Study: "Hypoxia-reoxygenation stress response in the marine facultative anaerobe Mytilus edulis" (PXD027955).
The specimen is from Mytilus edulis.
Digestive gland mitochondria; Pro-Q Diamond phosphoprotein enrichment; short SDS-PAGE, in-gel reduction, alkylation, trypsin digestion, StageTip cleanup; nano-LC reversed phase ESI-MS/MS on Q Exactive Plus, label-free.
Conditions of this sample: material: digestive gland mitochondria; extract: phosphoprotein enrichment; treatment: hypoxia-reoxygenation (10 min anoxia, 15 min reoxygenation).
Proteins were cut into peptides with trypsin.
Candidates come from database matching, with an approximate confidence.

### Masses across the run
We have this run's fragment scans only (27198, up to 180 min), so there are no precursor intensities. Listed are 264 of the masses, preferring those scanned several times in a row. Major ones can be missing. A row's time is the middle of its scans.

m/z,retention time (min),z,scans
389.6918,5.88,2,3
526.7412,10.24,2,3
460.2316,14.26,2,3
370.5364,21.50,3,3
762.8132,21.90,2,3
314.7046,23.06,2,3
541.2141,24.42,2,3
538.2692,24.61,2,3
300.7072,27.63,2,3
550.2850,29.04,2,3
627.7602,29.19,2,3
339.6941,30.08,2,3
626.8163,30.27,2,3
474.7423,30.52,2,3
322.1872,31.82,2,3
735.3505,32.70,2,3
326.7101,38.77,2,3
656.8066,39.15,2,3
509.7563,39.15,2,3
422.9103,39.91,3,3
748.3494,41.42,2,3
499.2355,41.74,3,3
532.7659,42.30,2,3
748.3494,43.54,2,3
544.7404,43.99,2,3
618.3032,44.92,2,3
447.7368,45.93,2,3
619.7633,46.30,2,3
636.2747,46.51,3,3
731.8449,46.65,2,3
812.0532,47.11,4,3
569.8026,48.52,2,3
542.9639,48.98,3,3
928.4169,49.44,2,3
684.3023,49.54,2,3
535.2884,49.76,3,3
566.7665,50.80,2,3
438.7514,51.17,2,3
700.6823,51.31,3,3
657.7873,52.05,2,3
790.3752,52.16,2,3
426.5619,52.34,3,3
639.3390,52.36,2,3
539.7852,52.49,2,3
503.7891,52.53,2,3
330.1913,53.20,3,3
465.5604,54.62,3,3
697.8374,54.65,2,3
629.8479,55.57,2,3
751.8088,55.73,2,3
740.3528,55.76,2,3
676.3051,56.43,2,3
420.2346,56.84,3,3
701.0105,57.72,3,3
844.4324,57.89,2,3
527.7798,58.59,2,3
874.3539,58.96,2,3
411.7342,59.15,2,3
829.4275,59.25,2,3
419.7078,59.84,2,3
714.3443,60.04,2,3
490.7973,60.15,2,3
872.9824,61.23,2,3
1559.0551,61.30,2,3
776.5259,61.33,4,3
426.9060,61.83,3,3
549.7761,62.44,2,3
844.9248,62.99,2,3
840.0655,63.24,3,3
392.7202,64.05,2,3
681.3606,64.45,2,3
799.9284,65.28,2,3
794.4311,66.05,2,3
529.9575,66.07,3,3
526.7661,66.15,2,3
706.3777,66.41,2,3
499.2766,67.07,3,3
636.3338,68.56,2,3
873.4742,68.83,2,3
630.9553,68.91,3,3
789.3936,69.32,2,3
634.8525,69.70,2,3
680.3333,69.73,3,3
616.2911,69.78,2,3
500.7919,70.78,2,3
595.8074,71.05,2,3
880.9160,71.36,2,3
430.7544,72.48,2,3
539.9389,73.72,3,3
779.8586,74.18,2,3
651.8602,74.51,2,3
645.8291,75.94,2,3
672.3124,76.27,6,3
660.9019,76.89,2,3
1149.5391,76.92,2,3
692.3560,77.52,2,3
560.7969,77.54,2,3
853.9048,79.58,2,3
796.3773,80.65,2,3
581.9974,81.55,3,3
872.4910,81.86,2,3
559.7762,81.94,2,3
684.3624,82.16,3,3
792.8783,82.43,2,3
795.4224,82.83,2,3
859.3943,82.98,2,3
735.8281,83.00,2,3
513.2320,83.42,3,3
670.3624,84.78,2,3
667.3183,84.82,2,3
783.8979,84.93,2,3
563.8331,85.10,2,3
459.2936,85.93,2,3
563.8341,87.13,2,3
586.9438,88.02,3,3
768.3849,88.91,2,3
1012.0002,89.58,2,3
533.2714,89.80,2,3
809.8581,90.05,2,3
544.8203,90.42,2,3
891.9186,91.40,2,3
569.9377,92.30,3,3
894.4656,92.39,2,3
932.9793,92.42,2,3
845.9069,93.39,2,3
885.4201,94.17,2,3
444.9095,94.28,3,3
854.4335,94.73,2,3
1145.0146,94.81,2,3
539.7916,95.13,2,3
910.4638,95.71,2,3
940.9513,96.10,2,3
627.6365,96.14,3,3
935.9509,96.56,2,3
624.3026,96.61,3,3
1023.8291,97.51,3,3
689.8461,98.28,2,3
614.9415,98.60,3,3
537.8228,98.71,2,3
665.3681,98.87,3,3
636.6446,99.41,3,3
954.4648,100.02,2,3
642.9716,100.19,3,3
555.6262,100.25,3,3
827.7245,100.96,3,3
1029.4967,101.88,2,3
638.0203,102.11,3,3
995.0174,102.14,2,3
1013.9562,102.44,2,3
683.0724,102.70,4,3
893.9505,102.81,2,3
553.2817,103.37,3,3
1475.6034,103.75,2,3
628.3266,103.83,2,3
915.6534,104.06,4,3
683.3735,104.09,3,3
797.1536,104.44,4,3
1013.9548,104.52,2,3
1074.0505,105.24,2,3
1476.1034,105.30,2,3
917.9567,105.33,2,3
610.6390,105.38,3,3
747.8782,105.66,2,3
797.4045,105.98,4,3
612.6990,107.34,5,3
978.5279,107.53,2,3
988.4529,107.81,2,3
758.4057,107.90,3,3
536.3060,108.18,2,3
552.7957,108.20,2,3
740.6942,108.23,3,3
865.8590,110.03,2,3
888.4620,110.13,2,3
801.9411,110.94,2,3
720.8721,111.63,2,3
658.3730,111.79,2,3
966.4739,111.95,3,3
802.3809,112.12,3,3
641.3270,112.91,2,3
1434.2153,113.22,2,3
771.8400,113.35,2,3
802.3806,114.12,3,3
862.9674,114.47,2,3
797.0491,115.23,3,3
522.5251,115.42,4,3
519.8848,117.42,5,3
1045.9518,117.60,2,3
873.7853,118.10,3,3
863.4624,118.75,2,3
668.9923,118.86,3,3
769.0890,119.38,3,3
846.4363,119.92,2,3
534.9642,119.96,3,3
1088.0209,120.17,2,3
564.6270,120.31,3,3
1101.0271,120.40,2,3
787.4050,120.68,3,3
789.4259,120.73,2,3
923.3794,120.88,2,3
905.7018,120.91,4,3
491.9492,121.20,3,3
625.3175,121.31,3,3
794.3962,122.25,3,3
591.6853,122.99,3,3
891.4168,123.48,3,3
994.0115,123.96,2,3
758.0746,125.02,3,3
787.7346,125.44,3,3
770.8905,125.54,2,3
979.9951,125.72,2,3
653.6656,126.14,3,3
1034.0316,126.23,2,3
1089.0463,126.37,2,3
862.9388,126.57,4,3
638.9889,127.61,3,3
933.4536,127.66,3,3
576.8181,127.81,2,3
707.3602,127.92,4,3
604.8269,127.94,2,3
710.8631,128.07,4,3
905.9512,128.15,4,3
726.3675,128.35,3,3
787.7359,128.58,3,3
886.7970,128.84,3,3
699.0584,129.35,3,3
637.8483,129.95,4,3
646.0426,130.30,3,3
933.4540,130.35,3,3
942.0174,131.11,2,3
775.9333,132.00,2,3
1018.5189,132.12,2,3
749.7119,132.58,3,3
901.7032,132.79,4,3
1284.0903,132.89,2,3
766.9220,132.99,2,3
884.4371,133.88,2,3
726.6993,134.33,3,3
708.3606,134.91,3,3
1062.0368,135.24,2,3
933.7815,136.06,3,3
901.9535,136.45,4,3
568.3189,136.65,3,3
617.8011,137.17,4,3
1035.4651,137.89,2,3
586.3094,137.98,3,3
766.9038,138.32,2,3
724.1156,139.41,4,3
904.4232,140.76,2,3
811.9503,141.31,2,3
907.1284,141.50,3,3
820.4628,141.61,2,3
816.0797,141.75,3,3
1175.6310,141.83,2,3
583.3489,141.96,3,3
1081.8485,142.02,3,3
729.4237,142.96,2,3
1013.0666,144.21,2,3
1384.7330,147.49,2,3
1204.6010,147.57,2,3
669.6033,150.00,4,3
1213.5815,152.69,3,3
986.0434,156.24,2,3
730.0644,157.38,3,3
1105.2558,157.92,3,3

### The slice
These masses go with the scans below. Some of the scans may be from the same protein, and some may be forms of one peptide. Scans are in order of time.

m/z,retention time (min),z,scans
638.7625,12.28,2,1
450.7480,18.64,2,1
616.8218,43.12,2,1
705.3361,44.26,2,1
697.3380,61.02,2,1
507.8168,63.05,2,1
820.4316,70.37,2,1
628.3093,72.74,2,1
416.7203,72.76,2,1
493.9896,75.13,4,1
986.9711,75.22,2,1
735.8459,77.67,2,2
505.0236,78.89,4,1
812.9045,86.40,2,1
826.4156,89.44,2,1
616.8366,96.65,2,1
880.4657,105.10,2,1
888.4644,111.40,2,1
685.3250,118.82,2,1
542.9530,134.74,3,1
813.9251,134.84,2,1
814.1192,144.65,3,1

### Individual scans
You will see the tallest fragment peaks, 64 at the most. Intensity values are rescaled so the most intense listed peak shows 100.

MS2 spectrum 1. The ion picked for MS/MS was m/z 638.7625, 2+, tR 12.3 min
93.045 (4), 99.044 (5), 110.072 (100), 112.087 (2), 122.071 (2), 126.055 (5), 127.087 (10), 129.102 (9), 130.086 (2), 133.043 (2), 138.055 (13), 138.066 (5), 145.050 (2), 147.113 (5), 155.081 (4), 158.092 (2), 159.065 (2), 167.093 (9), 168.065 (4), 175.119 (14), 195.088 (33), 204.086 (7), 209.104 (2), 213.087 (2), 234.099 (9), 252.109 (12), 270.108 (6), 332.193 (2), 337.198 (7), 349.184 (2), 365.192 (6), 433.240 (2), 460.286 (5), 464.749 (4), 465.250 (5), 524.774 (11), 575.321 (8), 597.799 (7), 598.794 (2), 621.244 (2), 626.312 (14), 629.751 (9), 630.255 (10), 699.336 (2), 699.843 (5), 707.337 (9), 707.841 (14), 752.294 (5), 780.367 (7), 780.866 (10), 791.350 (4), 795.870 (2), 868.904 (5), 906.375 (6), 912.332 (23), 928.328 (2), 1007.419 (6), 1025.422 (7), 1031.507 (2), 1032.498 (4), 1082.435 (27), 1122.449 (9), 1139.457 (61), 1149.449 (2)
Ion assignments: 175.119 y1 +R, 349.184 y3 +SS, 752.294 y6 +DC(+57.02)Q, 912.332 y7 +C(+57.02), 1025.422 y8 +I, 1082.435 y9 +G, 1139.457 y10 +G, 195.088 b2 +HG, 252.109 b3 +G, 365.192 b4 +I, 928.328 b8, 158.092 y1-NH3, 234.099 b3-H2O, 167.093 a2, 337.198 a4, 629.751 prec-H2O++, 630.255 prec-NH3++, 110.072 imm. H, 112.087 imm. R-NH3, 133.043 imm. C(cam)
Candidates:
* HGGIC(+57.02)DC(+57.02)QSSR | 0.99

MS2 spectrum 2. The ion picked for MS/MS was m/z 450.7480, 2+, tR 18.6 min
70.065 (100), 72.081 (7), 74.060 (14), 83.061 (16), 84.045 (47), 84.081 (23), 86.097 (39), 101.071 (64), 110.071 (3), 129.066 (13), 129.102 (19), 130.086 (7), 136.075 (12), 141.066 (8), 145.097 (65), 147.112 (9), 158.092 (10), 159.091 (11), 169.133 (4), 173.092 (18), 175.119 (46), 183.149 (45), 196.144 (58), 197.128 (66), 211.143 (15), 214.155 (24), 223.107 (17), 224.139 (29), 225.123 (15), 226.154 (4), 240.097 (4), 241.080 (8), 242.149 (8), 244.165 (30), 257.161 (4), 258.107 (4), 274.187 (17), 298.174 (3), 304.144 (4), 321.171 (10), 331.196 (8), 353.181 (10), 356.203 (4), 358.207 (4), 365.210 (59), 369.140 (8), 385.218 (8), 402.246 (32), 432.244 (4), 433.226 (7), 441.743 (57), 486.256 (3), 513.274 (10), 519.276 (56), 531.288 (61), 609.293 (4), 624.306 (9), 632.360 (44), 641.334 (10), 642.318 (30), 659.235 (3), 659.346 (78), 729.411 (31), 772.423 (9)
Ion assignments: 175.119 y1 +R, 274.187 y2 +V, 402.246 y3 +Q, 531.288 y4 +E, 659.346 y5 +Q, 772.423 y6 +L, 242.149 b2 +QL, 158.092 y1-NH3, 257.161 y2-NH3, 385.218 y3-NH3, 513.274 y4-H2O, 641.334 y5-H2O, 642.318 y5-NH3, 321.171 y5-H2O++, 224.139 b2-H2O, 225.123 b2-NH3, 353.181 b3-NH3, 609.293 b5-H2O, 101.071 a1, 214.155 a2, 441.743 prec-H2O++, 240.097 int. QE-H2O, 258.107 int. QE, 72.081 imm. V, 84.045 imm. E-H2O, 86.097 imm. L/I
Candidates:
* QLQEQVR | 0.99

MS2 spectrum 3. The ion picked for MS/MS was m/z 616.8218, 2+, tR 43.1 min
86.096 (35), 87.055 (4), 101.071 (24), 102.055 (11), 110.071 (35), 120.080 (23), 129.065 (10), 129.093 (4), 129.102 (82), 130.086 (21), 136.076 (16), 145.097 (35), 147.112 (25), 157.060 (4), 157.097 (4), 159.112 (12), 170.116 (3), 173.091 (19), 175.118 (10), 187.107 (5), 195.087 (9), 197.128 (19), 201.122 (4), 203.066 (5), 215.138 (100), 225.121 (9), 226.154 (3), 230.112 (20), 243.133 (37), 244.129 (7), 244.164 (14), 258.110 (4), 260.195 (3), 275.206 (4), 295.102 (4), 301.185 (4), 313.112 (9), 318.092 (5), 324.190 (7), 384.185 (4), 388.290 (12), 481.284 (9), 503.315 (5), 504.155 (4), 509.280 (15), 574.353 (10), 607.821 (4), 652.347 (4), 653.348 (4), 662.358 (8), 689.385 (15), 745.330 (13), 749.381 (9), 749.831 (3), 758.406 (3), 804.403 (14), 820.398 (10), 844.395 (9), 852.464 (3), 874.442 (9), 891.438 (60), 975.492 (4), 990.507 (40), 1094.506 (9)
Ion assignments: 147.112 y1 +K, 260.195 y2 +I, 388.290 y3 +K, 503.315 y4 +D, 574.353 y5 +A, 689.385 y6 +D, 804.403 y7 +D, 891.438 y8 +S, 990.507 y9 +V, 243.133 b2 +EI, 129.102 y1-H2O, 130.086 y1-NH3, 225.121 b2-H2O, 324.190 b3-H2O, 102.055 a1, 215.138 a2, 159.112 int. VS-CO, 187.107 int. VS, 203.066 int. SD, 244.129 int. DK, 318.092 int. SDD, 86.096 imm. L/I
Candidates:
* EIVSDDADKIK | 0.99

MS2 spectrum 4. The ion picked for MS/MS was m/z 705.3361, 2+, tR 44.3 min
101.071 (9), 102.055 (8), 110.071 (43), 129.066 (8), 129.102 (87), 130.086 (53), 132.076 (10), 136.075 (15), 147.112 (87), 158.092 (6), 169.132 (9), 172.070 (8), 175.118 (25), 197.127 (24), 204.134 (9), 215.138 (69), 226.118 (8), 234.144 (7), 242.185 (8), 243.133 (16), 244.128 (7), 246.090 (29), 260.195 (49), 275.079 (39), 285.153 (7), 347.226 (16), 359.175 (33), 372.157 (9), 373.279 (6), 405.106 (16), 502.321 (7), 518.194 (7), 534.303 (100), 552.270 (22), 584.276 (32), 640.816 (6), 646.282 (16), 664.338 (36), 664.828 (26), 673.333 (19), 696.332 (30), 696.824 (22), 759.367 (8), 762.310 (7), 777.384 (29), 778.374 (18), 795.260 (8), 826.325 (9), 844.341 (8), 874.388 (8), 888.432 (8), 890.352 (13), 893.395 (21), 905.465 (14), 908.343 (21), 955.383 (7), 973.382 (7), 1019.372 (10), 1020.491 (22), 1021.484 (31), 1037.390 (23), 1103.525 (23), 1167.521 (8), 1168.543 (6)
Ion assignments: 147.112 y1 +K, 260.195 y2 +I, 373.279 y3 +I, 502.321 y4 +E, 777.384 y6 +C(+57.02)D, 905.465 y7 +K, 1020.491 y8 +D, 1167.521 y9 +M(+15.99), 584.276 y9++, 640.816 y10++ +I, 243.133 b2 +EI, 908.343 b7, 1037.390 b8 +E, 129.102 y1-H2O, 130.086 y1-NH3, 242.185 y2-H2O, 759.367 y6-H2O, 888.432 y7-NH3, 552.270 y9-CH4SO++, 372.157 b3-H2O, 844.341 b7-CH4SO, 890.352 b7-H2O, 973.382 b8-CH4SO, 1019.372 b8-H2O, 102.055 a1, 215.138 a2, 673.333 prec-CH4SO++, 696.332 prec-H2O++, 696.824 prec-NH3++, 244.128 int. DK, 405.106 int. C(+57.02)DE
Candidates:
* EIM(+15.99)DKC(+57.02)DEIIK | 0.99

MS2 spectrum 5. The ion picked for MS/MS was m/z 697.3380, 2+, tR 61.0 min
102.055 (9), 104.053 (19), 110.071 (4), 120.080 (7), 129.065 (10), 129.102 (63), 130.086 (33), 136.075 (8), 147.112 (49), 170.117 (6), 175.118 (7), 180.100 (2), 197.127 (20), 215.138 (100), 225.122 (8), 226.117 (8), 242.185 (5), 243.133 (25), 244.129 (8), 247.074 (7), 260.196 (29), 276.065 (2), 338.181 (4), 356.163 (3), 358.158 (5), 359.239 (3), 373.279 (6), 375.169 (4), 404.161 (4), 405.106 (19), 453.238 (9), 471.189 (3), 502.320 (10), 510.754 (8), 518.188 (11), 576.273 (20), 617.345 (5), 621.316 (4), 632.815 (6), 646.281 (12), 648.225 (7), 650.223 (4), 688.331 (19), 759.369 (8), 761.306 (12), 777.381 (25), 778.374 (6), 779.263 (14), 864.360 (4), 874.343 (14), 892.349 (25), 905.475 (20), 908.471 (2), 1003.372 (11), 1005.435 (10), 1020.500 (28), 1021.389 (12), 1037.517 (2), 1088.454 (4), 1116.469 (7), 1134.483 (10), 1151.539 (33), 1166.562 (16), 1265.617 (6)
Compared with scan 4, the neutral mass is about 16.00 Da lighter. The peaks in common include scan 4's b2, y1, y2, y3, y4, y6, y7 and y8. Shifted by that mass, divided by the ion's charge: scan 4's b7 to 892.349, b8 to 1021.389, y9 to 1151.539, y9++ to 576.273, y10++ to 632.815.
Ion assignments: 147.112 y1 +K, 260.196 y2 +I, 373.279 y3 +I, 502.320 y4 +E, 617.345 y5 +D, 777.381 y6 +C(+57.02), 905.475 y7 +K, 453.238 y7++, 1020.500 y8 +D, 510.754 y8++, 1151.539 y9 +M, 576.273 y9++, 632.815 y10++ +I, 243.133 b2 +EI, 892.349 b7, 1021.389 b8 +E, 1134.483 b9 +I, 129.102 y1-H2O, 130.086 y1-NH3, 242.185 y2-H2O, 759.369 y6-H2O, 225.122 b2-H2O, 356.163 b3-H2O, 471.189 b4-H2O, 874.343 b7-H2O, 1003.372 b8-H2O, 1116.469 b9-H2O, 102.055 a1, 215.138 a2, 864.360 a7, 688.331 prec-H2O++, 244.129 int. DK, 247.074 int. MD, 276.065 int. C(+57.02)D, 358.158 int. DEI, 375.169 int. MDK, 404.161 int. DKC(+57.02), 405.106 int. C(+57.02)DE, 518.188 int. C(+57.02)DEI, 104.053 imm. M
Candidates:
* EIMDKC(+57.02)DEIIK | 0.99

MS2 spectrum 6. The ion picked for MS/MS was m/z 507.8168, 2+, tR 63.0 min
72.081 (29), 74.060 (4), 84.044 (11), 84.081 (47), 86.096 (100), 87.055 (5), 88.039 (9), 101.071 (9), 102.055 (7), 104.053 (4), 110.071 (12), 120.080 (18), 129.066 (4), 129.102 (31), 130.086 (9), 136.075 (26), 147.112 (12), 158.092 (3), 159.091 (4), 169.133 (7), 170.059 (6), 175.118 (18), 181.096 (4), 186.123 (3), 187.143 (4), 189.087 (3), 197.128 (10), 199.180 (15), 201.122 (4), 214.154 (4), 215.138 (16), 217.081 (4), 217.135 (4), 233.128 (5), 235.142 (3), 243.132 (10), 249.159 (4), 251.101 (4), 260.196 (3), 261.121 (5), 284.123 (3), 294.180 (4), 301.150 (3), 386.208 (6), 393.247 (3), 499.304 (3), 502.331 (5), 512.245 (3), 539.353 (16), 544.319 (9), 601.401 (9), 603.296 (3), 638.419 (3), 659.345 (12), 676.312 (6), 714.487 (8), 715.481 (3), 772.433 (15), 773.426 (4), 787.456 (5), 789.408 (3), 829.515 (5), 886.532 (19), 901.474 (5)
Ion assignments: 175.118 y1 +R, 502.331 y4 +TLL, 601.401 y5 +V, 714.487 y6 +I, 829.515 y7 +D, 886.532 y8 +G, 186.123 b2 +KG, 301.150 b3 +D, 158.092 y1-NH3, 284.123 b3-NH3, 499.304 prec-NH3++, 72.081 imm. V, 74.060 imm. T, 84.081 imm. K-NH3, 86.096 imm. L/I, 88.039 imm. D
Candidates:
* KGDIVTLLR | 0.99

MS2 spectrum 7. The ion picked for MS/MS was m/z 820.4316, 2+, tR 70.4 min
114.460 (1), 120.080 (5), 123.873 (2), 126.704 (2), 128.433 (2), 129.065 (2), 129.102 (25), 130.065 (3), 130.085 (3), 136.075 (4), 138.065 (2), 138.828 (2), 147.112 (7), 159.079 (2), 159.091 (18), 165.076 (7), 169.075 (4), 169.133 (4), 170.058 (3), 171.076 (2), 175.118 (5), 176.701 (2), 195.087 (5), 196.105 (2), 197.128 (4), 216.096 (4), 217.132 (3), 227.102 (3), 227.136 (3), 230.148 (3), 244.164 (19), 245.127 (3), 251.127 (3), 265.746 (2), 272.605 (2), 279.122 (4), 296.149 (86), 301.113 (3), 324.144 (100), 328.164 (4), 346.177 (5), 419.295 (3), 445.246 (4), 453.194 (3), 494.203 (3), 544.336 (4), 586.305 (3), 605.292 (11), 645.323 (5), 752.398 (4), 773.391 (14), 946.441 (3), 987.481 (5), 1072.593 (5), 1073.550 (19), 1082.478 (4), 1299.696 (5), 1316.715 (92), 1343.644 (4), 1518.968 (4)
Ion assignments: 147.112 y1 +K, 244.164 y2 +P, 1072.593 y10, 1316.715 y12 +PF, 324.144 b2 +HW, 129.102 y1-H2O, 130.085 y1-NH3, 227.136 y2-NH3, 1299.696 y12-NH3, 296.149 a2, 217.132 int. PF-CO, 230.148 int. TK, 245.127 int. PF, 301.113 int. NDA, 328.164 int. PFT-H2O, 346.177 int. PFT, 120.080 imm. F, 159.091 imm. W
Candidates:
* HWPFTVVNDATKPK | 0.90

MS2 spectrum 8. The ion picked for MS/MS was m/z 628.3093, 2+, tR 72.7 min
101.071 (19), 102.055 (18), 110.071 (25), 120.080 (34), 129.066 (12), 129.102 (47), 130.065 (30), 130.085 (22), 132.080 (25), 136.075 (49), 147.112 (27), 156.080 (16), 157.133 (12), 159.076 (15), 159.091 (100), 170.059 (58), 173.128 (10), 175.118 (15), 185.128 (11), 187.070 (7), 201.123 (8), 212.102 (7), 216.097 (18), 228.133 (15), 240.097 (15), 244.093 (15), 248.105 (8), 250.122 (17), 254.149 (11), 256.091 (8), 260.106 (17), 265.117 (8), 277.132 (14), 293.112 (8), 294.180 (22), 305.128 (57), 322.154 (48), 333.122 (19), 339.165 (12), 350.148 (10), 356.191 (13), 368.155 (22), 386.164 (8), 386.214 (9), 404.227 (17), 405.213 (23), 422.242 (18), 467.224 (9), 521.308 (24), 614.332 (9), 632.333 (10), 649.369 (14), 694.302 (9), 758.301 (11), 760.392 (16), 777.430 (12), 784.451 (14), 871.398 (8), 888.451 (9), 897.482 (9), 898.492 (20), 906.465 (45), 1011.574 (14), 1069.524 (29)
Ion assignments: 147.112 y1 +K, 294.180 y2 +F, 422.242 y3 +Q, 521.308 y4 +V, 649.369 y5 +Q, 777.430 y6 +Q, 906.465 y7 +E, 1069.524 y8 +Y, 350.148 b2 +WY, 129.102 y1-H2O, 130.085 y1-NH3, 404.227 y3-H2O, 405.213 y3-NH3, 632.333 y5-NH3, 760.392 y6-NH3, 888.451 y7-H2O, 322.154 a2, 228.133 int. QV, 265.117 int. YE-CO, 293.112 int. YE, 356.191 int. QQV, 368.155 int. EQQ-H2O, 386.164 int. EQQ, 101.071 imm. Q, 102.055 imm. E, 120.080 imm. F, 136.075 imm. Y, 159.091 imm. W
Candidates:
* WYEQQVQFK | 0.99

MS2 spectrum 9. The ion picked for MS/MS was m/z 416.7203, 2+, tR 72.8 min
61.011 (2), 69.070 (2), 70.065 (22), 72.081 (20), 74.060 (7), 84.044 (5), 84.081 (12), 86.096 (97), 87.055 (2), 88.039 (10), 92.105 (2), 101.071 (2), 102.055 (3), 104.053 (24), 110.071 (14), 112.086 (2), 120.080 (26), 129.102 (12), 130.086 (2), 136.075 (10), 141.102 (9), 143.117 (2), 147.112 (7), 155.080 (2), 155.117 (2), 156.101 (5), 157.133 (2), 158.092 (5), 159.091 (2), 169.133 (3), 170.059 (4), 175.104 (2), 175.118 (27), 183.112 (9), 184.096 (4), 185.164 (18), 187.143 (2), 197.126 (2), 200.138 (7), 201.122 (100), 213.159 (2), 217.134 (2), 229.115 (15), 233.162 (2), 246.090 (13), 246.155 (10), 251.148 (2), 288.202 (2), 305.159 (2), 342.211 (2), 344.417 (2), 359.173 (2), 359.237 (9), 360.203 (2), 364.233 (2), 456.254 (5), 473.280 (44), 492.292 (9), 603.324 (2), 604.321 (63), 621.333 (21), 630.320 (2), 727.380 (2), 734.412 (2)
Ion assignments: 175.118 y1 +R, 246.155 y2 +A, 359.237 y3 +I, 473.280 y4 +N, 604.321 y5 +M, 229.115 b2 +DL, 158.092 y1-NH3, 342.211 y3-NH3, 456.254 y4-NH3, 88.039 a1, 201.122 a2, 246.090 int. MN, 359.173 int. LMN, 86.096 imm. L/I, 87.055 imm. N, 104.053 imm. M, 112.086 imm. R-NH3
Candidates:
* DLMNIAR | 0.99

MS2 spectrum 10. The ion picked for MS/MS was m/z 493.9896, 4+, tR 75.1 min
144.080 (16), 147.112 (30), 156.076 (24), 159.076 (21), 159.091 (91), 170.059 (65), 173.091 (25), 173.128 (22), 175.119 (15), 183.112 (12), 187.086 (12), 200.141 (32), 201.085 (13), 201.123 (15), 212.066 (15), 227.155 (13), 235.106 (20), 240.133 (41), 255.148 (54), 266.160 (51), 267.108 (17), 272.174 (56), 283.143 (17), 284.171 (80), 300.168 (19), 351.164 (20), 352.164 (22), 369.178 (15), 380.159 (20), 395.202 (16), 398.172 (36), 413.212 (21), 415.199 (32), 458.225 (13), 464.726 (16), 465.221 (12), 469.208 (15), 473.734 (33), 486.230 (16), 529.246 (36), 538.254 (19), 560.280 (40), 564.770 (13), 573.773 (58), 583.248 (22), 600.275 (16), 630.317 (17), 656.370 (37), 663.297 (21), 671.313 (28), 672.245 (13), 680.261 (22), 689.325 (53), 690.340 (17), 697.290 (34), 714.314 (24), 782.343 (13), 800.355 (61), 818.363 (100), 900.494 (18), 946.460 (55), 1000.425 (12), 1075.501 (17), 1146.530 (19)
Ion assignments: 147.112 y1 +K, 284.171 y2 +H, 413.212 y3 +E, 560.280 y4 +F, 689.325 y5 +E, 818.363 y6 +E, 946.460 y7 +K, 473.734 y7++, 1075.501 y8 +E, 538.254 y8++, 1146.530 y9 +A, 573.773 y9++, 630.317 y10++ +L, 300.168 b2 +WL, 415.199 b3 +D, 486.230 b4 +A, 600.275 b5 +N, 714.314 b6 +N, 266.160 y2-H2O, 395.202 y3-H2O, 671.313 y5-H2O, 800.355 y6-H2O, 464.726 y7-H2O++, 465.221 y7-NH3++, 529.246 y8-H2O++, 564.770 y9-H2O++, 583.248 b5-NH3, 697.290 b6-NH3, 272.174 a2, 173.091 int. AE-CO, 201.085 int. AE, 267.108 int. EH, 458.225 int. AEKE, 159.091 imm. W
Candidates:
* WLDANNLAEKEEFEHK | 0.99

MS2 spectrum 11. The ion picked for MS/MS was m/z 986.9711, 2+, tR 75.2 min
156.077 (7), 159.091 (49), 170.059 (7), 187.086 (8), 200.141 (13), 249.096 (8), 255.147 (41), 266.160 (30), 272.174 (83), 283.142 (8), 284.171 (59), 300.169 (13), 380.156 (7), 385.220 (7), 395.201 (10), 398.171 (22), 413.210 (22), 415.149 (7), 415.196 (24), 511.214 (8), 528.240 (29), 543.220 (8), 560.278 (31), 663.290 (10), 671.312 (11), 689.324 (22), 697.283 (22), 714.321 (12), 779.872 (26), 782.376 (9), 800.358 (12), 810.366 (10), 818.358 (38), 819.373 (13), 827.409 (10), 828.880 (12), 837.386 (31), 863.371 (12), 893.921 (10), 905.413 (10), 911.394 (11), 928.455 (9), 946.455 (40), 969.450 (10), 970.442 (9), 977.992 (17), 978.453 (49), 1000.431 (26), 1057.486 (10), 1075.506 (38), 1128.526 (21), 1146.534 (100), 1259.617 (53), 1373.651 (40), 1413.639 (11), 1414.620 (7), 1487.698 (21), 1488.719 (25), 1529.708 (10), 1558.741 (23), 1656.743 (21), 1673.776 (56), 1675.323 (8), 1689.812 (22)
The same neutral mass as scan 10, in a different charge state and at about the same time. Recurring here: that scan's y2, y3, y4, y5, y6, y7, y8 and y9.
Ion assignments: 284.171 y2 +HK, 413.210 y3 +E, 560.278 y4 +F, 689.324 y5 +E, 818.358 y6 +E, 946.455 y7 +K, 1075.506 y8 +E, 1146.534 y9 +A, 1259.617 y10 +L, 1373.651 y11 +N, 1487.698 y12 +N, 1558.741 y13 +A, 779.872 y13++, 1673.776 y14 +D, 837.386 y14++, 893.921 y15++ +L, 300.169 b2 +WL, 415.196 b3 +D, 714.321 b6 +ANN, 827.409 b7 +L, 1413.639 b12, 266.160 y2-H2O, 395.201 y3-H2O, 671.312 y5-H2O, 800.358 y6-H2O, 928.455 y7-H2O, 1057.486 y8-H2O, 1128.526 y9-H2O, 1656.743 y14-NH3, 828.880 y14-NH3++, 697.283 b6-NH3, 810.366 b7-NH3, 905.413 b15-NH3++, 272.174 a2, 978.453 prec-NH3++, 159.091 imm. W
Candidates:
* WLDANNLAEKEEFEHK | 0.99

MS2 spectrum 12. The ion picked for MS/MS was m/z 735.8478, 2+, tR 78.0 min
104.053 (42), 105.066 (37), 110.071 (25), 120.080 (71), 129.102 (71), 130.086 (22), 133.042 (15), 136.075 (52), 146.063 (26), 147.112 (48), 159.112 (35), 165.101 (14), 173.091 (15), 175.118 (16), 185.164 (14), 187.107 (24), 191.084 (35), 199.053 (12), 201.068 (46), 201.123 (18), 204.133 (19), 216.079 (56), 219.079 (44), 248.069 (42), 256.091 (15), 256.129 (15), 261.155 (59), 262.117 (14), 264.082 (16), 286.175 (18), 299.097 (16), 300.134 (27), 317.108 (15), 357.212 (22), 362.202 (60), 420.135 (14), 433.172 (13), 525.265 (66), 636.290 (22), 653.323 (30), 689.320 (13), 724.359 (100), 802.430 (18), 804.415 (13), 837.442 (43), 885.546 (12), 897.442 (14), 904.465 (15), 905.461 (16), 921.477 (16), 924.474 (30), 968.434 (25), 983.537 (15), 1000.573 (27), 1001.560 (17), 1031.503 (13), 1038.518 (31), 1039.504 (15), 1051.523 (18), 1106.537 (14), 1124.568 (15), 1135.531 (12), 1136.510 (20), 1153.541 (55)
Ion assignments: 147.112 y1 +K, 204.133 y2 +G, 261.155 y3 +G, 362.202 y4 +T, 525.265 y5 +Y, 653.323 y6 +Q, 724.359 y7 +A, 837.442 y8 +L, 924.474 y9 +S, 1038.518 y10 +N, 1153.541 y11 +D, 219.079 b2 +MS, 433.172 b4 +VD, 129.102 y1-H2O, 130.086 y1-NH3, 187.107 y2-NH3, 636.290 y6-NH3, 1135.531 y11-H2O, 1136.510 y11-NH3, 201.068 b2-H2O, 300.134 b3-H2O, 191.084 a2, 201.123 int. SL, 299.097 int. DNS-H2O, 317.108 int. DNS, 104.053 imm. M, 136.075 imm. Y
Candidates:
* MSVDNSLAQYTGGK | 0.99

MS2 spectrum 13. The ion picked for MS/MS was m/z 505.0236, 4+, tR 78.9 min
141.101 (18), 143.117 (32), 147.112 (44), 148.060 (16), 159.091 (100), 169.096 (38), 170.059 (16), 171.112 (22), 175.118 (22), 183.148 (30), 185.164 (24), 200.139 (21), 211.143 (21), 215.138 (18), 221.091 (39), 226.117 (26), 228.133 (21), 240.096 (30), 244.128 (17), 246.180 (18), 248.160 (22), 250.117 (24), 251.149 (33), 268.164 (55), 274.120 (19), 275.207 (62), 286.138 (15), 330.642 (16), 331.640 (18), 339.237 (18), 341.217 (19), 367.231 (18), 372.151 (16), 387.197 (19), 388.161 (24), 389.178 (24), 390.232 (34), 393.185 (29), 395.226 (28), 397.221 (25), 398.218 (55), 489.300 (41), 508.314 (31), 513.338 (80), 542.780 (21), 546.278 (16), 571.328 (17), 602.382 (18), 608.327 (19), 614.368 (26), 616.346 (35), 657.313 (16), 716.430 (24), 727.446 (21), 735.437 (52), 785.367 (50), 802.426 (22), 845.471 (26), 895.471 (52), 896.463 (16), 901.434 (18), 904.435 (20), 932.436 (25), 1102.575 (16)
Ion assignments: 147.112 y1 +K, 275.207 y2 +K, 390.232 y3 +D, 489.300 y4 +V, 602.382 y5 +L, 716.430 y6 +N, 845.471 y7 +E, 1102.575 y9 +EQ, 608.327 y10++ +L, 616.346 b5, 802.426 b6 +W, 542.780 y9-H2O++, 389.178 b3-NH3, 250.117 a2, 339.237 int. KPI, 372.151 int. QEN, 397.221 int. PIW, 159.091 imm. W
Candidates:
* NYKPIWLEQENLVDKK | 0.99

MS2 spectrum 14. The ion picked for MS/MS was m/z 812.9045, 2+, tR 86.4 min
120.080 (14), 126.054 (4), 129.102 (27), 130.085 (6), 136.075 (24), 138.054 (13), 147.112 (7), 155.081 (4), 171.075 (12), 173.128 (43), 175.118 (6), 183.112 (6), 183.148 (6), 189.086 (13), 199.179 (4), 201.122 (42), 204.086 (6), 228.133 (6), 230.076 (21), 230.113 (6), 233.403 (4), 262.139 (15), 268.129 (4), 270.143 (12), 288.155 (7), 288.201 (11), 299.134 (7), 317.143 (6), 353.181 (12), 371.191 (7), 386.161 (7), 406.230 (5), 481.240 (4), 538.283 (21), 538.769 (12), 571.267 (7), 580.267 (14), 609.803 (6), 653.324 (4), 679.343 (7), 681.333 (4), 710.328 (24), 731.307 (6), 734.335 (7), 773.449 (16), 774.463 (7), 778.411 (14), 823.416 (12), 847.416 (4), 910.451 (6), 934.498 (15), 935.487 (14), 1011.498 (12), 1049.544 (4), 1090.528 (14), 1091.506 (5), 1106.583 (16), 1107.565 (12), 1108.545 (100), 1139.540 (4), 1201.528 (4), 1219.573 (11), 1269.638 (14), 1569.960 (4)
Ion assignments: 147.112 y1 +K, 262.139 y2 +D, 538.283 y4 +YI, 710.328 y6 +GD, 823.416 y7 +L, 910.451 y8 +S, 1011.498 y9 +T, 1108.545 y10 +P, 201.122 b2 +SL, 288.155 b3 +S, 129.102 y1-H2O, 130.085 y1-NH3, 1090.528 y10-H2O, 1091.506 y10-NH3, 1219.573 y11-NH3, 609.803 y11-H2O++, 183.112 b2-H2O, 270.143 b3-H2O, 371.191 b4-H2O, 173.128 a2, 171.075 int. ST-H2O, 189.086 int. ST, 230.113 int. TQ, 299.134 int. STQ-H2O, 317.143 int. STQ, 571.267 int. PTSLGD, 136.075 imm. Y
Candidates:
* SLSTQPTSLGDYIDK | 0.99

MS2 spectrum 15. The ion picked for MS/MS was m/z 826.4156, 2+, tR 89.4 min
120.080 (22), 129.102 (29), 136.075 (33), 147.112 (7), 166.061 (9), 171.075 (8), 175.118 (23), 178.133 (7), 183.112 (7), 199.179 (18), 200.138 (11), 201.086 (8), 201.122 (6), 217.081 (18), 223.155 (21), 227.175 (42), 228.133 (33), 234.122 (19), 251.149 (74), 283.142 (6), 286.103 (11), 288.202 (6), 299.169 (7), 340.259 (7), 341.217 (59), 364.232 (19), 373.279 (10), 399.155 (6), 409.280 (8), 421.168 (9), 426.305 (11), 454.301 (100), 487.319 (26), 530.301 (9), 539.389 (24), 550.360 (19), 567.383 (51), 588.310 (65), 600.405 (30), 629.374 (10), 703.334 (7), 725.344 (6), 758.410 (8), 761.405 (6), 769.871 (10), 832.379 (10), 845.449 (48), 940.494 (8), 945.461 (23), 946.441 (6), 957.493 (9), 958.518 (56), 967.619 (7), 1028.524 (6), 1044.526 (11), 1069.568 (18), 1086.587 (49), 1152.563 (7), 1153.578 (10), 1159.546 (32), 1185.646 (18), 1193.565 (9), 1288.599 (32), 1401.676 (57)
Ion assignments: 175.118 y1 +R, 588.310 y5, 703.334 y6 +D, 832.379 y7 +E, 945.461 y8 +L, 1044.526 y9 +V, 1159.546 y10 +D, 1288.599 y11 +E, 1401.676 y12 +L, 769.871 y13++ +H, 251.149 b2 +LH, 364.232 b3 +L, 223.155 a2
Candidates:
* LHLEDVLEDSPQTR | 0.90

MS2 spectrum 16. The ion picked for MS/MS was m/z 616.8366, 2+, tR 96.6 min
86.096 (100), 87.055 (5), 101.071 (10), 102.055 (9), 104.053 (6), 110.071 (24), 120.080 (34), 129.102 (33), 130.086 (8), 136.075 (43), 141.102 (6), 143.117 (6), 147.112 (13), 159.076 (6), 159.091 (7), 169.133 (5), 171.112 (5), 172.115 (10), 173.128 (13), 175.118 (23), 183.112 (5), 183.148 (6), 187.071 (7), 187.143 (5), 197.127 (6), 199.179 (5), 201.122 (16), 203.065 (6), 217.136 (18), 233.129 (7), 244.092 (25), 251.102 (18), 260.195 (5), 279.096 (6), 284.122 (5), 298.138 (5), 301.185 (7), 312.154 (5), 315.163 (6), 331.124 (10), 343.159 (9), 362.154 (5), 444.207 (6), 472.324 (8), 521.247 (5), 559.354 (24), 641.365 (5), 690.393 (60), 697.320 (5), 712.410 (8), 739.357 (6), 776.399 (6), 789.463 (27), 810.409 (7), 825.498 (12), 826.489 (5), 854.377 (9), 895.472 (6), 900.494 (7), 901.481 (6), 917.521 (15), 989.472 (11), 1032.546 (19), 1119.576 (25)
Ion assignments: 175.118 y1 +R, 472.324 y4 +ALL, 559.354 y5 +S, 690.393 y6 +M, 789.463 y7 +V, 917.521 y8 +Q, 1032.546 y9 +D, 1119.576 y10 +S, 201.122 b2 +IS, 444.207 b4 +DQ, 900.494 y8-NH3, 183.112 b2-H2O, 298.138 b3-H2O, 173.128 a2, 159.076 int. SA, 203.065 int. SD, 244.092 int. DQ, 331.124 int. SDQ, 343.159 int. DQV, 86.096 imm. L/I, 101.071 imm. Q, 104.053 imm. M
Candidates:
* ISDQVMSALLR | 0.99

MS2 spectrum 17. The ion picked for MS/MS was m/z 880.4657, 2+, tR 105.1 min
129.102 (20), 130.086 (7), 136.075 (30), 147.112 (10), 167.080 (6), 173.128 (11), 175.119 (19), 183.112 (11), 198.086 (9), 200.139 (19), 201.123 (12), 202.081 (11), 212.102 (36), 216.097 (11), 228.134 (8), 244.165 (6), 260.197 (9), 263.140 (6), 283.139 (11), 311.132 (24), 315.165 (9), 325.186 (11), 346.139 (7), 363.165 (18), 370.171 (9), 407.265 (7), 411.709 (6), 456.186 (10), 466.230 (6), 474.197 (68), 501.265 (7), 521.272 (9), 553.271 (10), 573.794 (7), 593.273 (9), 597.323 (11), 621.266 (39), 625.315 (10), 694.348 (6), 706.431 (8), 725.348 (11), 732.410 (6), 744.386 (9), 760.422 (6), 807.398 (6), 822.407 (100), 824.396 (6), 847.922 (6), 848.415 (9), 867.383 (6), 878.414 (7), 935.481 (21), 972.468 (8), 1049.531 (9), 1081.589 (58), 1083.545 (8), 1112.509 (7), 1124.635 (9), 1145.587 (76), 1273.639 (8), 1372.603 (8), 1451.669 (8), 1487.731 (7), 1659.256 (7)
Ion assignments: 147.112 y1 +K, 260.197 y2 +I, 521.272 y4 +NM(+15.99), 878.414 y7 +EEV, 1145.587 y10 +PGI, 201.123 b2 +LS, 501.265 b5 +VSN, 129.102 y1-H2O, 130.086 y1-NH3, 1081.589 y10-CH4SO, 183.112 b2-H2O, 597.323 b6-NH3, 173.128 a2
Candidates:
* LSVSNIPGIEEVNM(+15.99)IK selected as M+1 | 0.85

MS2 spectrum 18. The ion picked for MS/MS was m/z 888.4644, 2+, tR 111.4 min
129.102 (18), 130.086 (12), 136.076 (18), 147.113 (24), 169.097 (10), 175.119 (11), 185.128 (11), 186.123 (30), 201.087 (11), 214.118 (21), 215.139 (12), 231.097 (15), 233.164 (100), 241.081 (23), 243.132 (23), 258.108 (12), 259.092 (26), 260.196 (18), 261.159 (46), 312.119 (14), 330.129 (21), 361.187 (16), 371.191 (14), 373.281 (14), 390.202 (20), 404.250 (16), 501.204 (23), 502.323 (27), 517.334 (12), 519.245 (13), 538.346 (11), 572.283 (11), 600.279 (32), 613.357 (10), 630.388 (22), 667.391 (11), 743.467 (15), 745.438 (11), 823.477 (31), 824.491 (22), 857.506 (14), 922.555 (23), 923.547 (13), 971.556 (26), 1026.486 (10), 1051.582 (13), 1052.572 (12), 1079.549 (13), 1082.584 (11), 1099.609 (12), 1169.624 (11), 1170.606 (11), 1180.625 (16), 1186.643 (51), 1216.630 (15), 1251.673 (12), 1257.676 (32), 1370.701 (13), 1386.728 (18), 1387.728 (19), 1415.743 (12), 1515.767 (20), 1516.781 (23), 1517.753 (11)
Ion assignments: 147.113 y1 +K, 260.196 y2 +L, 373.281 y3 +L, 502.323 y4 +E, 630.388 y5 +Q, 743.467 y6 +L, 857.506 y7 +N, 971.556 y8 +N, 1099.609 y9 +Q, 1186.643 y10 +S, 1257.676 y11 +A, 1386.728 y12 +E, 1515.767 y13 +E, 261.159 b2 +FL, 390.202 b3 +E, 519.245 b4 +E, 129.102 y1-H2O, 130.086 y1-NH3, 613.357 y5-NH3, 1082.584 y9-NH3, 1169.624 y10-NH3, 233.164 a2, 201.087 int. EA, 215.139 int. LE-CO, 231.097 int. EE-CO, 241.081 int. EE-H2O, 243.132 int. LE, 258.108 int. QE, 259.092 int. EE, 312.119 int. EEA-H2O, 330.129 int. EEA, 371.191 int. LQE, 1387.728 y12 13C, 1516.781 y13 13C
Candidates:
* FLEEASQNNLQELLK | 0.99

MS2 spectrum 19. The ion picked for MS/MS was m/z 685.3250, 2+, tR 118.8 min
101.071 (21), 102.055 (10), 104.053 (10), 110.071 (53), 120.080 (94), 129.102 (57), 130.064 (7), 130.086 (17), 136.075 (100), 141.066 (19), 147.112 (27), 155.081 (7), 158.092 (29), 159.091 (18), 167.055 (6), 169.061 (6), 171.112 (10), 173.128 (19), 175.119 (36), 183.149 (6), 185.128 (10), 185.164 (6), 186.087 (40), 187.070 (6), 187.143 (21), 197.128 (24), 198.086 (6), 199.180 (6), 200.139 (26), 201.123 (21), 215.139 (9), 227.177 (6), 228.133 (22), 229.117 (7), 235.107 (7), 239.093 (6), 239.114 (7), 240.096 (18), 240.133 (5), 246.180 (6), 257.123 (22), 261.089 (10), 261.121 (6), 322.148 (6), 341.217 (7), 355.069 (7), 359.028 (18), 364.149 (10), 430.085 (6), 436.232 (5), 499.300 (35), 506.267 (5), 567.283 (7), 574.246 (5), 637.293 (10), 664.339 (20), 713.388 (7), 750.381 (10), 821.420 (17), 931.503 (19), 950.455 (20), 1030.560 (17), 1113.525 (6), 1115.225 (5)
Ion assignments: 147.112 y1 +K, 246.180 y2 +V, 506.267 y4 +EM, 637.293 y5 +M, 750.381 y6 +L, 821.420 y7 +A, 950.455 y8 +E, 1113.525 y9 +Y, 186.087 b2 +NA, 257.123 b3 +A, 129.102 y1-H2O, 130.086 y1-NH3, 169.061 b2-NH3, 239.114 b3-H2O, 240.096 b3-NH3, 158.092 a2, 364.149 int. AYE, 102.055 imm. E, 104.053 imm. M, 136.075 imm. Y
Candidates:
* NAAYEALMEMVK | 0.99

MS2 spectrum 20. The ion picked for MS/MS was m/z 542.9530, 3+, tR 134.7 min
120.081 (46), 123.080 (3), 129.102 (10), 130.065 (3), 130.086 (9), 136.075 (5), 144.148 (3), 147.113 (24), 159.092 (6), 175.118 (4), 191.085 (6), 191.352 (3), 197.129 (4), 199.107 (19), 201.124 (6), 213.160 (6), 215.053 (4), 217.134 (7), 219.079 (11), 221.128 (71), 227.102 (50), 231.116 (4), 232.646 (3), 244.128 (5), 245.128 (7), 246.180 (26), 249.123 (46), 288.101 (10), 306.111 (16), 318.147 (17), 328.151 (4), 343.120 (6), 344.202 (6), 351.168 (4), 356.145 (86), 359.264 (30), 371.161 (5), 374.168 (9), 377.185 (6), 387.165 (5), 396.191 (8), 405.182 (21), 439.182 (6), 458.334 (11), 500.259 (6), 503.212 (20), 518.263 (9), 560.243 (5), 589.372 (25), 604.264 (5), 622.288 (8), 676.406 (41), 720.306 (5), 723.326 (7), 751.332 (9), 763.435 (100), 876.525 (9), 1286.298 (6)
Ion assignments: 147.113 y1 +K, 246.180 y2 +V, 359.264 y3 +L, 458.334 y4 +V, 589.372 y5 +M, 676.406 y6 +S, 763.435 y7 +S, 876.525 y8 +I, 249.123 b2 +TF, 396.191 b3 +F, 622.288 b5 +PE, 751.332 b6 +E, 129.102 y1-H2O, 130.086 y1-NH3, 231.116 b2-H2O, 221.128 a2, 191.085 int. SM-CO, 199.107 int. PE-CO, 201.124 int. IS, 213.160 int. VL, 217.134 int. FP-CO, 219.079 int. SM, 227.102 int. PE, 245.128 int. FP, 288.101 int. SSM-H2O, 306.111 int. SSM, 318.147 int. SMV, 344.202 int. MVL, 356.145 int. PEE, 374.168 int. FPE, 405.182 int. SSMV, 503.212 int. FPEE, 120.081 imm. F
Candidates:
* TFFPEEISSMVLVK | 0.99

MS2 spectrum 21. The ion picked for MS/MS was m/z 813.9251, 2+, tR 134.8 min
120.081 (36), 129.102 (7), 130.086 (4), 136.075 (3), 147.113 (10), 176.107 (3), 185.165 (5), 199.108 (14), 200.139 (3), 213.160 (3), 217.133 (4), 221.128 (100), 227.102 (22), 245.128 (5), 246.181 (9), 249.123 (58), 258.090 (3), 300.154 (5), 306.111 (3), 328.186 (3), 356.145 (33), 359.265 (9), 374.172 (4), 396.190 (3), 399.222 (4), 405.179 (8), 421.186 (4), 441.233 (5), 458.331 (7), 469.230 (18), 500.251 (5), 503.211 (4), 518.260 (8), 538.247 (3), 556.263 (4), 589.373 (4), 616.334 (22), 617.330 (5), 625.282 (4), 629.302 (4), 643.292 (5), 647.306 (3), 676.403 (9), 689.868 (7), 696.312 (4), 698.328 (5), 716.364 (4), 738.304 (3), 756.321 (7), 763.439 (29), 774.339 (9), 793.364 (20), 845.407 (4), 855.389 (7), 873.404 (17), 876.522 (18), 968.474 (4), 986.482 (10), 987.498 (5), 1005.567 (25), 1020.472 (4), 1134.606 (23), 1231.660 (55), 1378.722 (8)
Same neutral mass as scan 20, at another charge and at about the same time. Shared peaks include scan 20's y1, y2, y3, y4, y5, y6, y7 and y8.
Ion assignments: 147.113 y1 +K, 246.181 y2 +V, 359.265 y3 +L, 458.331 y4 +V, 589.373 y5 +M, 676.403 y6 +S, 763.439 y7 +S, 876.522 y8 +I, 1005.567 y9 +E, 1134.606 y10 +E, 1231.660 y11 +P, 616.334 y11++, 1378.722 y12 +F, 689.868 y12++, 249.123 b2 +TF, 396.190 b3 +F, 129.102 y1-H2O, 130.086 y1-NH3, 1020.472 b9-H2O, 221.128 a2, 185.165 int. VL-CO, 199.108 int. PE-CO, 213.160 int. VL, 217.133 int. FP-CO, 227.102 int. PE, 245.128 int. FP, 306.111 int. SSM, 356.145 int. PEE, 374.172 int. FPE, 405.179 int. SSMV, 469.230 int. PEEI, 503.211 int. FPEE, 556.263 int. PEEIS, 643.292 int. PEEISS, 120.081 imm. F
Candidates:
* TFFPEEISSMVLVK | 0.99

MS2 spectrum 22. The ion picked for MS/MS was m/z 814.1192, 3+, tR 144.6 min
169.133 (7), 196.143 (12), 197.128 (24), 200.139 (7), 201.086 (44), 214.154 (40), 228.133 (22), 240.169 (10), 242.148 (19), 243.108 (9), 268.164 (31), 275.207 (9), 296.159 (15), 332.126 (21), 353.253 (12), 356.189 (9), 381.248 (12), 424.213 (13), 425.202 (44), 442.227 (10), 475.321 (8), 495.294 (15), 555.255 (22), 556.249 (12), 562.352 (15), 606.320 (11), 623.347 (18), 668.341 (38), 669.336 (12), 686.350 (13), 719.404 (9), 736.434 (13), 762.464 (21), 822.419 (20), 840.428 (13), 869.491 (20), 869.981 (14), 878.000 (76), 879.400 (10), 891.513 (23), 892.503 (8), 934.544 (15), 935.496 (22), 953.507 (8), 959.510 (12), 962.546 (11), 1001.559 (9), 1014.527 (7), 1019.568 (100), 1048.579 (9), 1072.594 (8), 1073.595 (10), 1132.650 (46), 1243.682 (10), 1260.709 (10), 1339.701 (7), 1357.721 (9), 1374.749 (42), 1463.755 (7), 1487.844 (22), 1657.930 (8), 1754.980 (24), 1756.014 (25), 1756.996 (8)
Ion assignments: 275.207 y2 +KK, 475.321 y4 +SL, 562.352 y5 +S, 762.464 y7 +SL, 891.513 y8 +E, 962.546 y9 +A, 1019.568 y10 +G, 1132.650 y11 +L, 1260.709 y12 +Q, 1374.749 y13 +N, 1487.844 y14 +L, 1657.930 y16 +GI, 1754.980 y17 +P, 878.000 y17++, 934.544 y18++ +L, 242.148 b2 +QI, 442.227 b4 +AE, 686.350 b6 +ML, 840.428 b8 +PG, 953.507 b9 +I, 1001.559 y10-H2O, 1243.682 y12-NH3, 1357.721 y13-NH3, 869.491 y17-NH3++, 296.159 b3-NH3, 424.213 b4-H2O, 425.202 b4-NH3, 555.255 b5-H2O, 668.341 b6-H2O, 822.419 b8-H2O, 935.496 b9-H2O, 1048.579 b10-H2O, 214.154 a2, 200.139 int. LN-CO, 201.086 int. AE, 228.133 int. LN, 243.108 int. NQ, 268.164 int. LPG, 332.126 int. AEM, 356.189 int. LNQ, 381.248 int. LPGI, 495.294 int. PGILN, 623.347 int. PGILNQ
Candidates:
* QIAEMLPGILNQLGAESLSSLKK | 0.99

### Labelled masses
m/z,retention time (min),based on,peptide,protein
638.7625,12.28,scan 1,HGGIC(+57.02)DC(+57.02)QSSR,Mitochondrial-processing peptidase subunit alpha (A0A8S3U0A7)
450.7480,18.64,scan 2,QLQEQVR,Transcription factor BTF3 (A0A8S3Q9C1)
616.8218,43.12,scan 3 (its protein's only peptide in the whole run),EIVSDDADKIK,molybdopterin molybdotransferase (A0A8S3VR12) (rests on one peptide)
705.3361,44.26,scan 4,EIM(+15.99)DKC(+57.02)DEIIK,HSPA1s (A0A8S3UNB4)
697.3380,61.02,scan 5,EIMDKC(+57.02)DEIIK,HSPA1s (A0A8S3UNB4)
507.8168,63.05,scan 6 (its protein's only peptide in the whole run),KGDIVTLLR,SORBS1 (A0A8S3PW91) (rests on one peptide)
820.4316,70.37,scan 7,HWPFTVVNDATKPK,HSPA1s (A0A8S3UNB4)
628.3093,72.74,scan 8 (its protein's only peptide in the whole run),WYEQQVQFK,"Glutamyl-tRNA(Gln) amidotransferase subunit A, mitochondrial (A0A8S3R6D2) (rests on one peptide)"
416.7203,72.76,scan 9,DLMNIAR,T-complex protein 1 subunit beta (A0A8S3QKL6)
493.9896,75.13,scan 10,WLDANNLAEKEEFEHK,HSPA1s (A0A8S3UNB4)
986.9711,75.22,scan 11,WLDANNLAEKEEFEHK,HSPA1s (A0A8S3UNB4)
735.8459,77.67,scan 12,MSVDNSLAQYTGGK,Mitochondrial-processing peptidase subunit alpha (A0A8S3U0A7)
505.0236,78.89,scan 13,NYKPIWLEQENLVDKK,Mitochondrial-processing peptidase subunit alpha (A0A8S3U0A7)
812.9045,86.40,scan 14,SLSTQPTSLGDYIDK,MRH domain-containing protein (A0A8S3V980)
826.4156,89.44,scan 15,LHLEDVLEDSPQTR,APPL1 (A0A8S3QWJ6)
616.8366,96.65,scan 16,ISDQVMSALLR,KPNB1 (A0A8S3TQ48)
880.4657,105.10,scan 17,LSVSNIPGIEEVNM(+15.99)IK selected as M+1,Transcription factor BTF3 (A0A8S3Q9C1)
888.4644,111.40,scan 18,FLEEASQNNLQELLK,KPNB1 (A0A8S3TQ48)
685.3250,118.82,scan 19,NAAYEALMEMVK,KPNB1 (A0A8S3TQ48)
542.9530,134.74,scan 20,TFFPEEISSMVLVK,HSPA1s (A0A8S3UNB4)
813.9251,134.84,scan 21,TFFPEEISSMVLVK,HSPA1s (A0A8S3UNB4)
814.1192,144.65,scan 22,QIAEMLPGILNQLGAESLSSLKK,Transcription factor BTF3 (A0A8S3Q9C1)

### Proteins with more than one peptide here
- Scans 1, 12 and 13: 3 peptides of Mitochondrial-processing peptidase subunit alpha (MEDL_49388, A0A8S3U0A7). These scans cover residues 134-144 and 276-305 of its 533 residues.
- Scans 2, 17 and 22: 3 peptides of Transcription factor BTF3 (MEDL_8644, A0A8S3Q9C1). These scans cover residues 32-38, 70-85 and 117-139 of its 179 residues.
- Scans 4, 5, 7, 10, 11, 20 and 21: 4 peptides of HSPA1s (MEDL_58909, A0A8S3UNB4). These scans cover residues 259-272, 283-296 and 739-765 of its 823 residues.
- Scans 16, 18 and 19: 3 peptides of KPNB1 (MEDL_46187, A0A8S3TQ48). These scans cover residues 24-38, 533-544 and 609-619 of its 862 residues.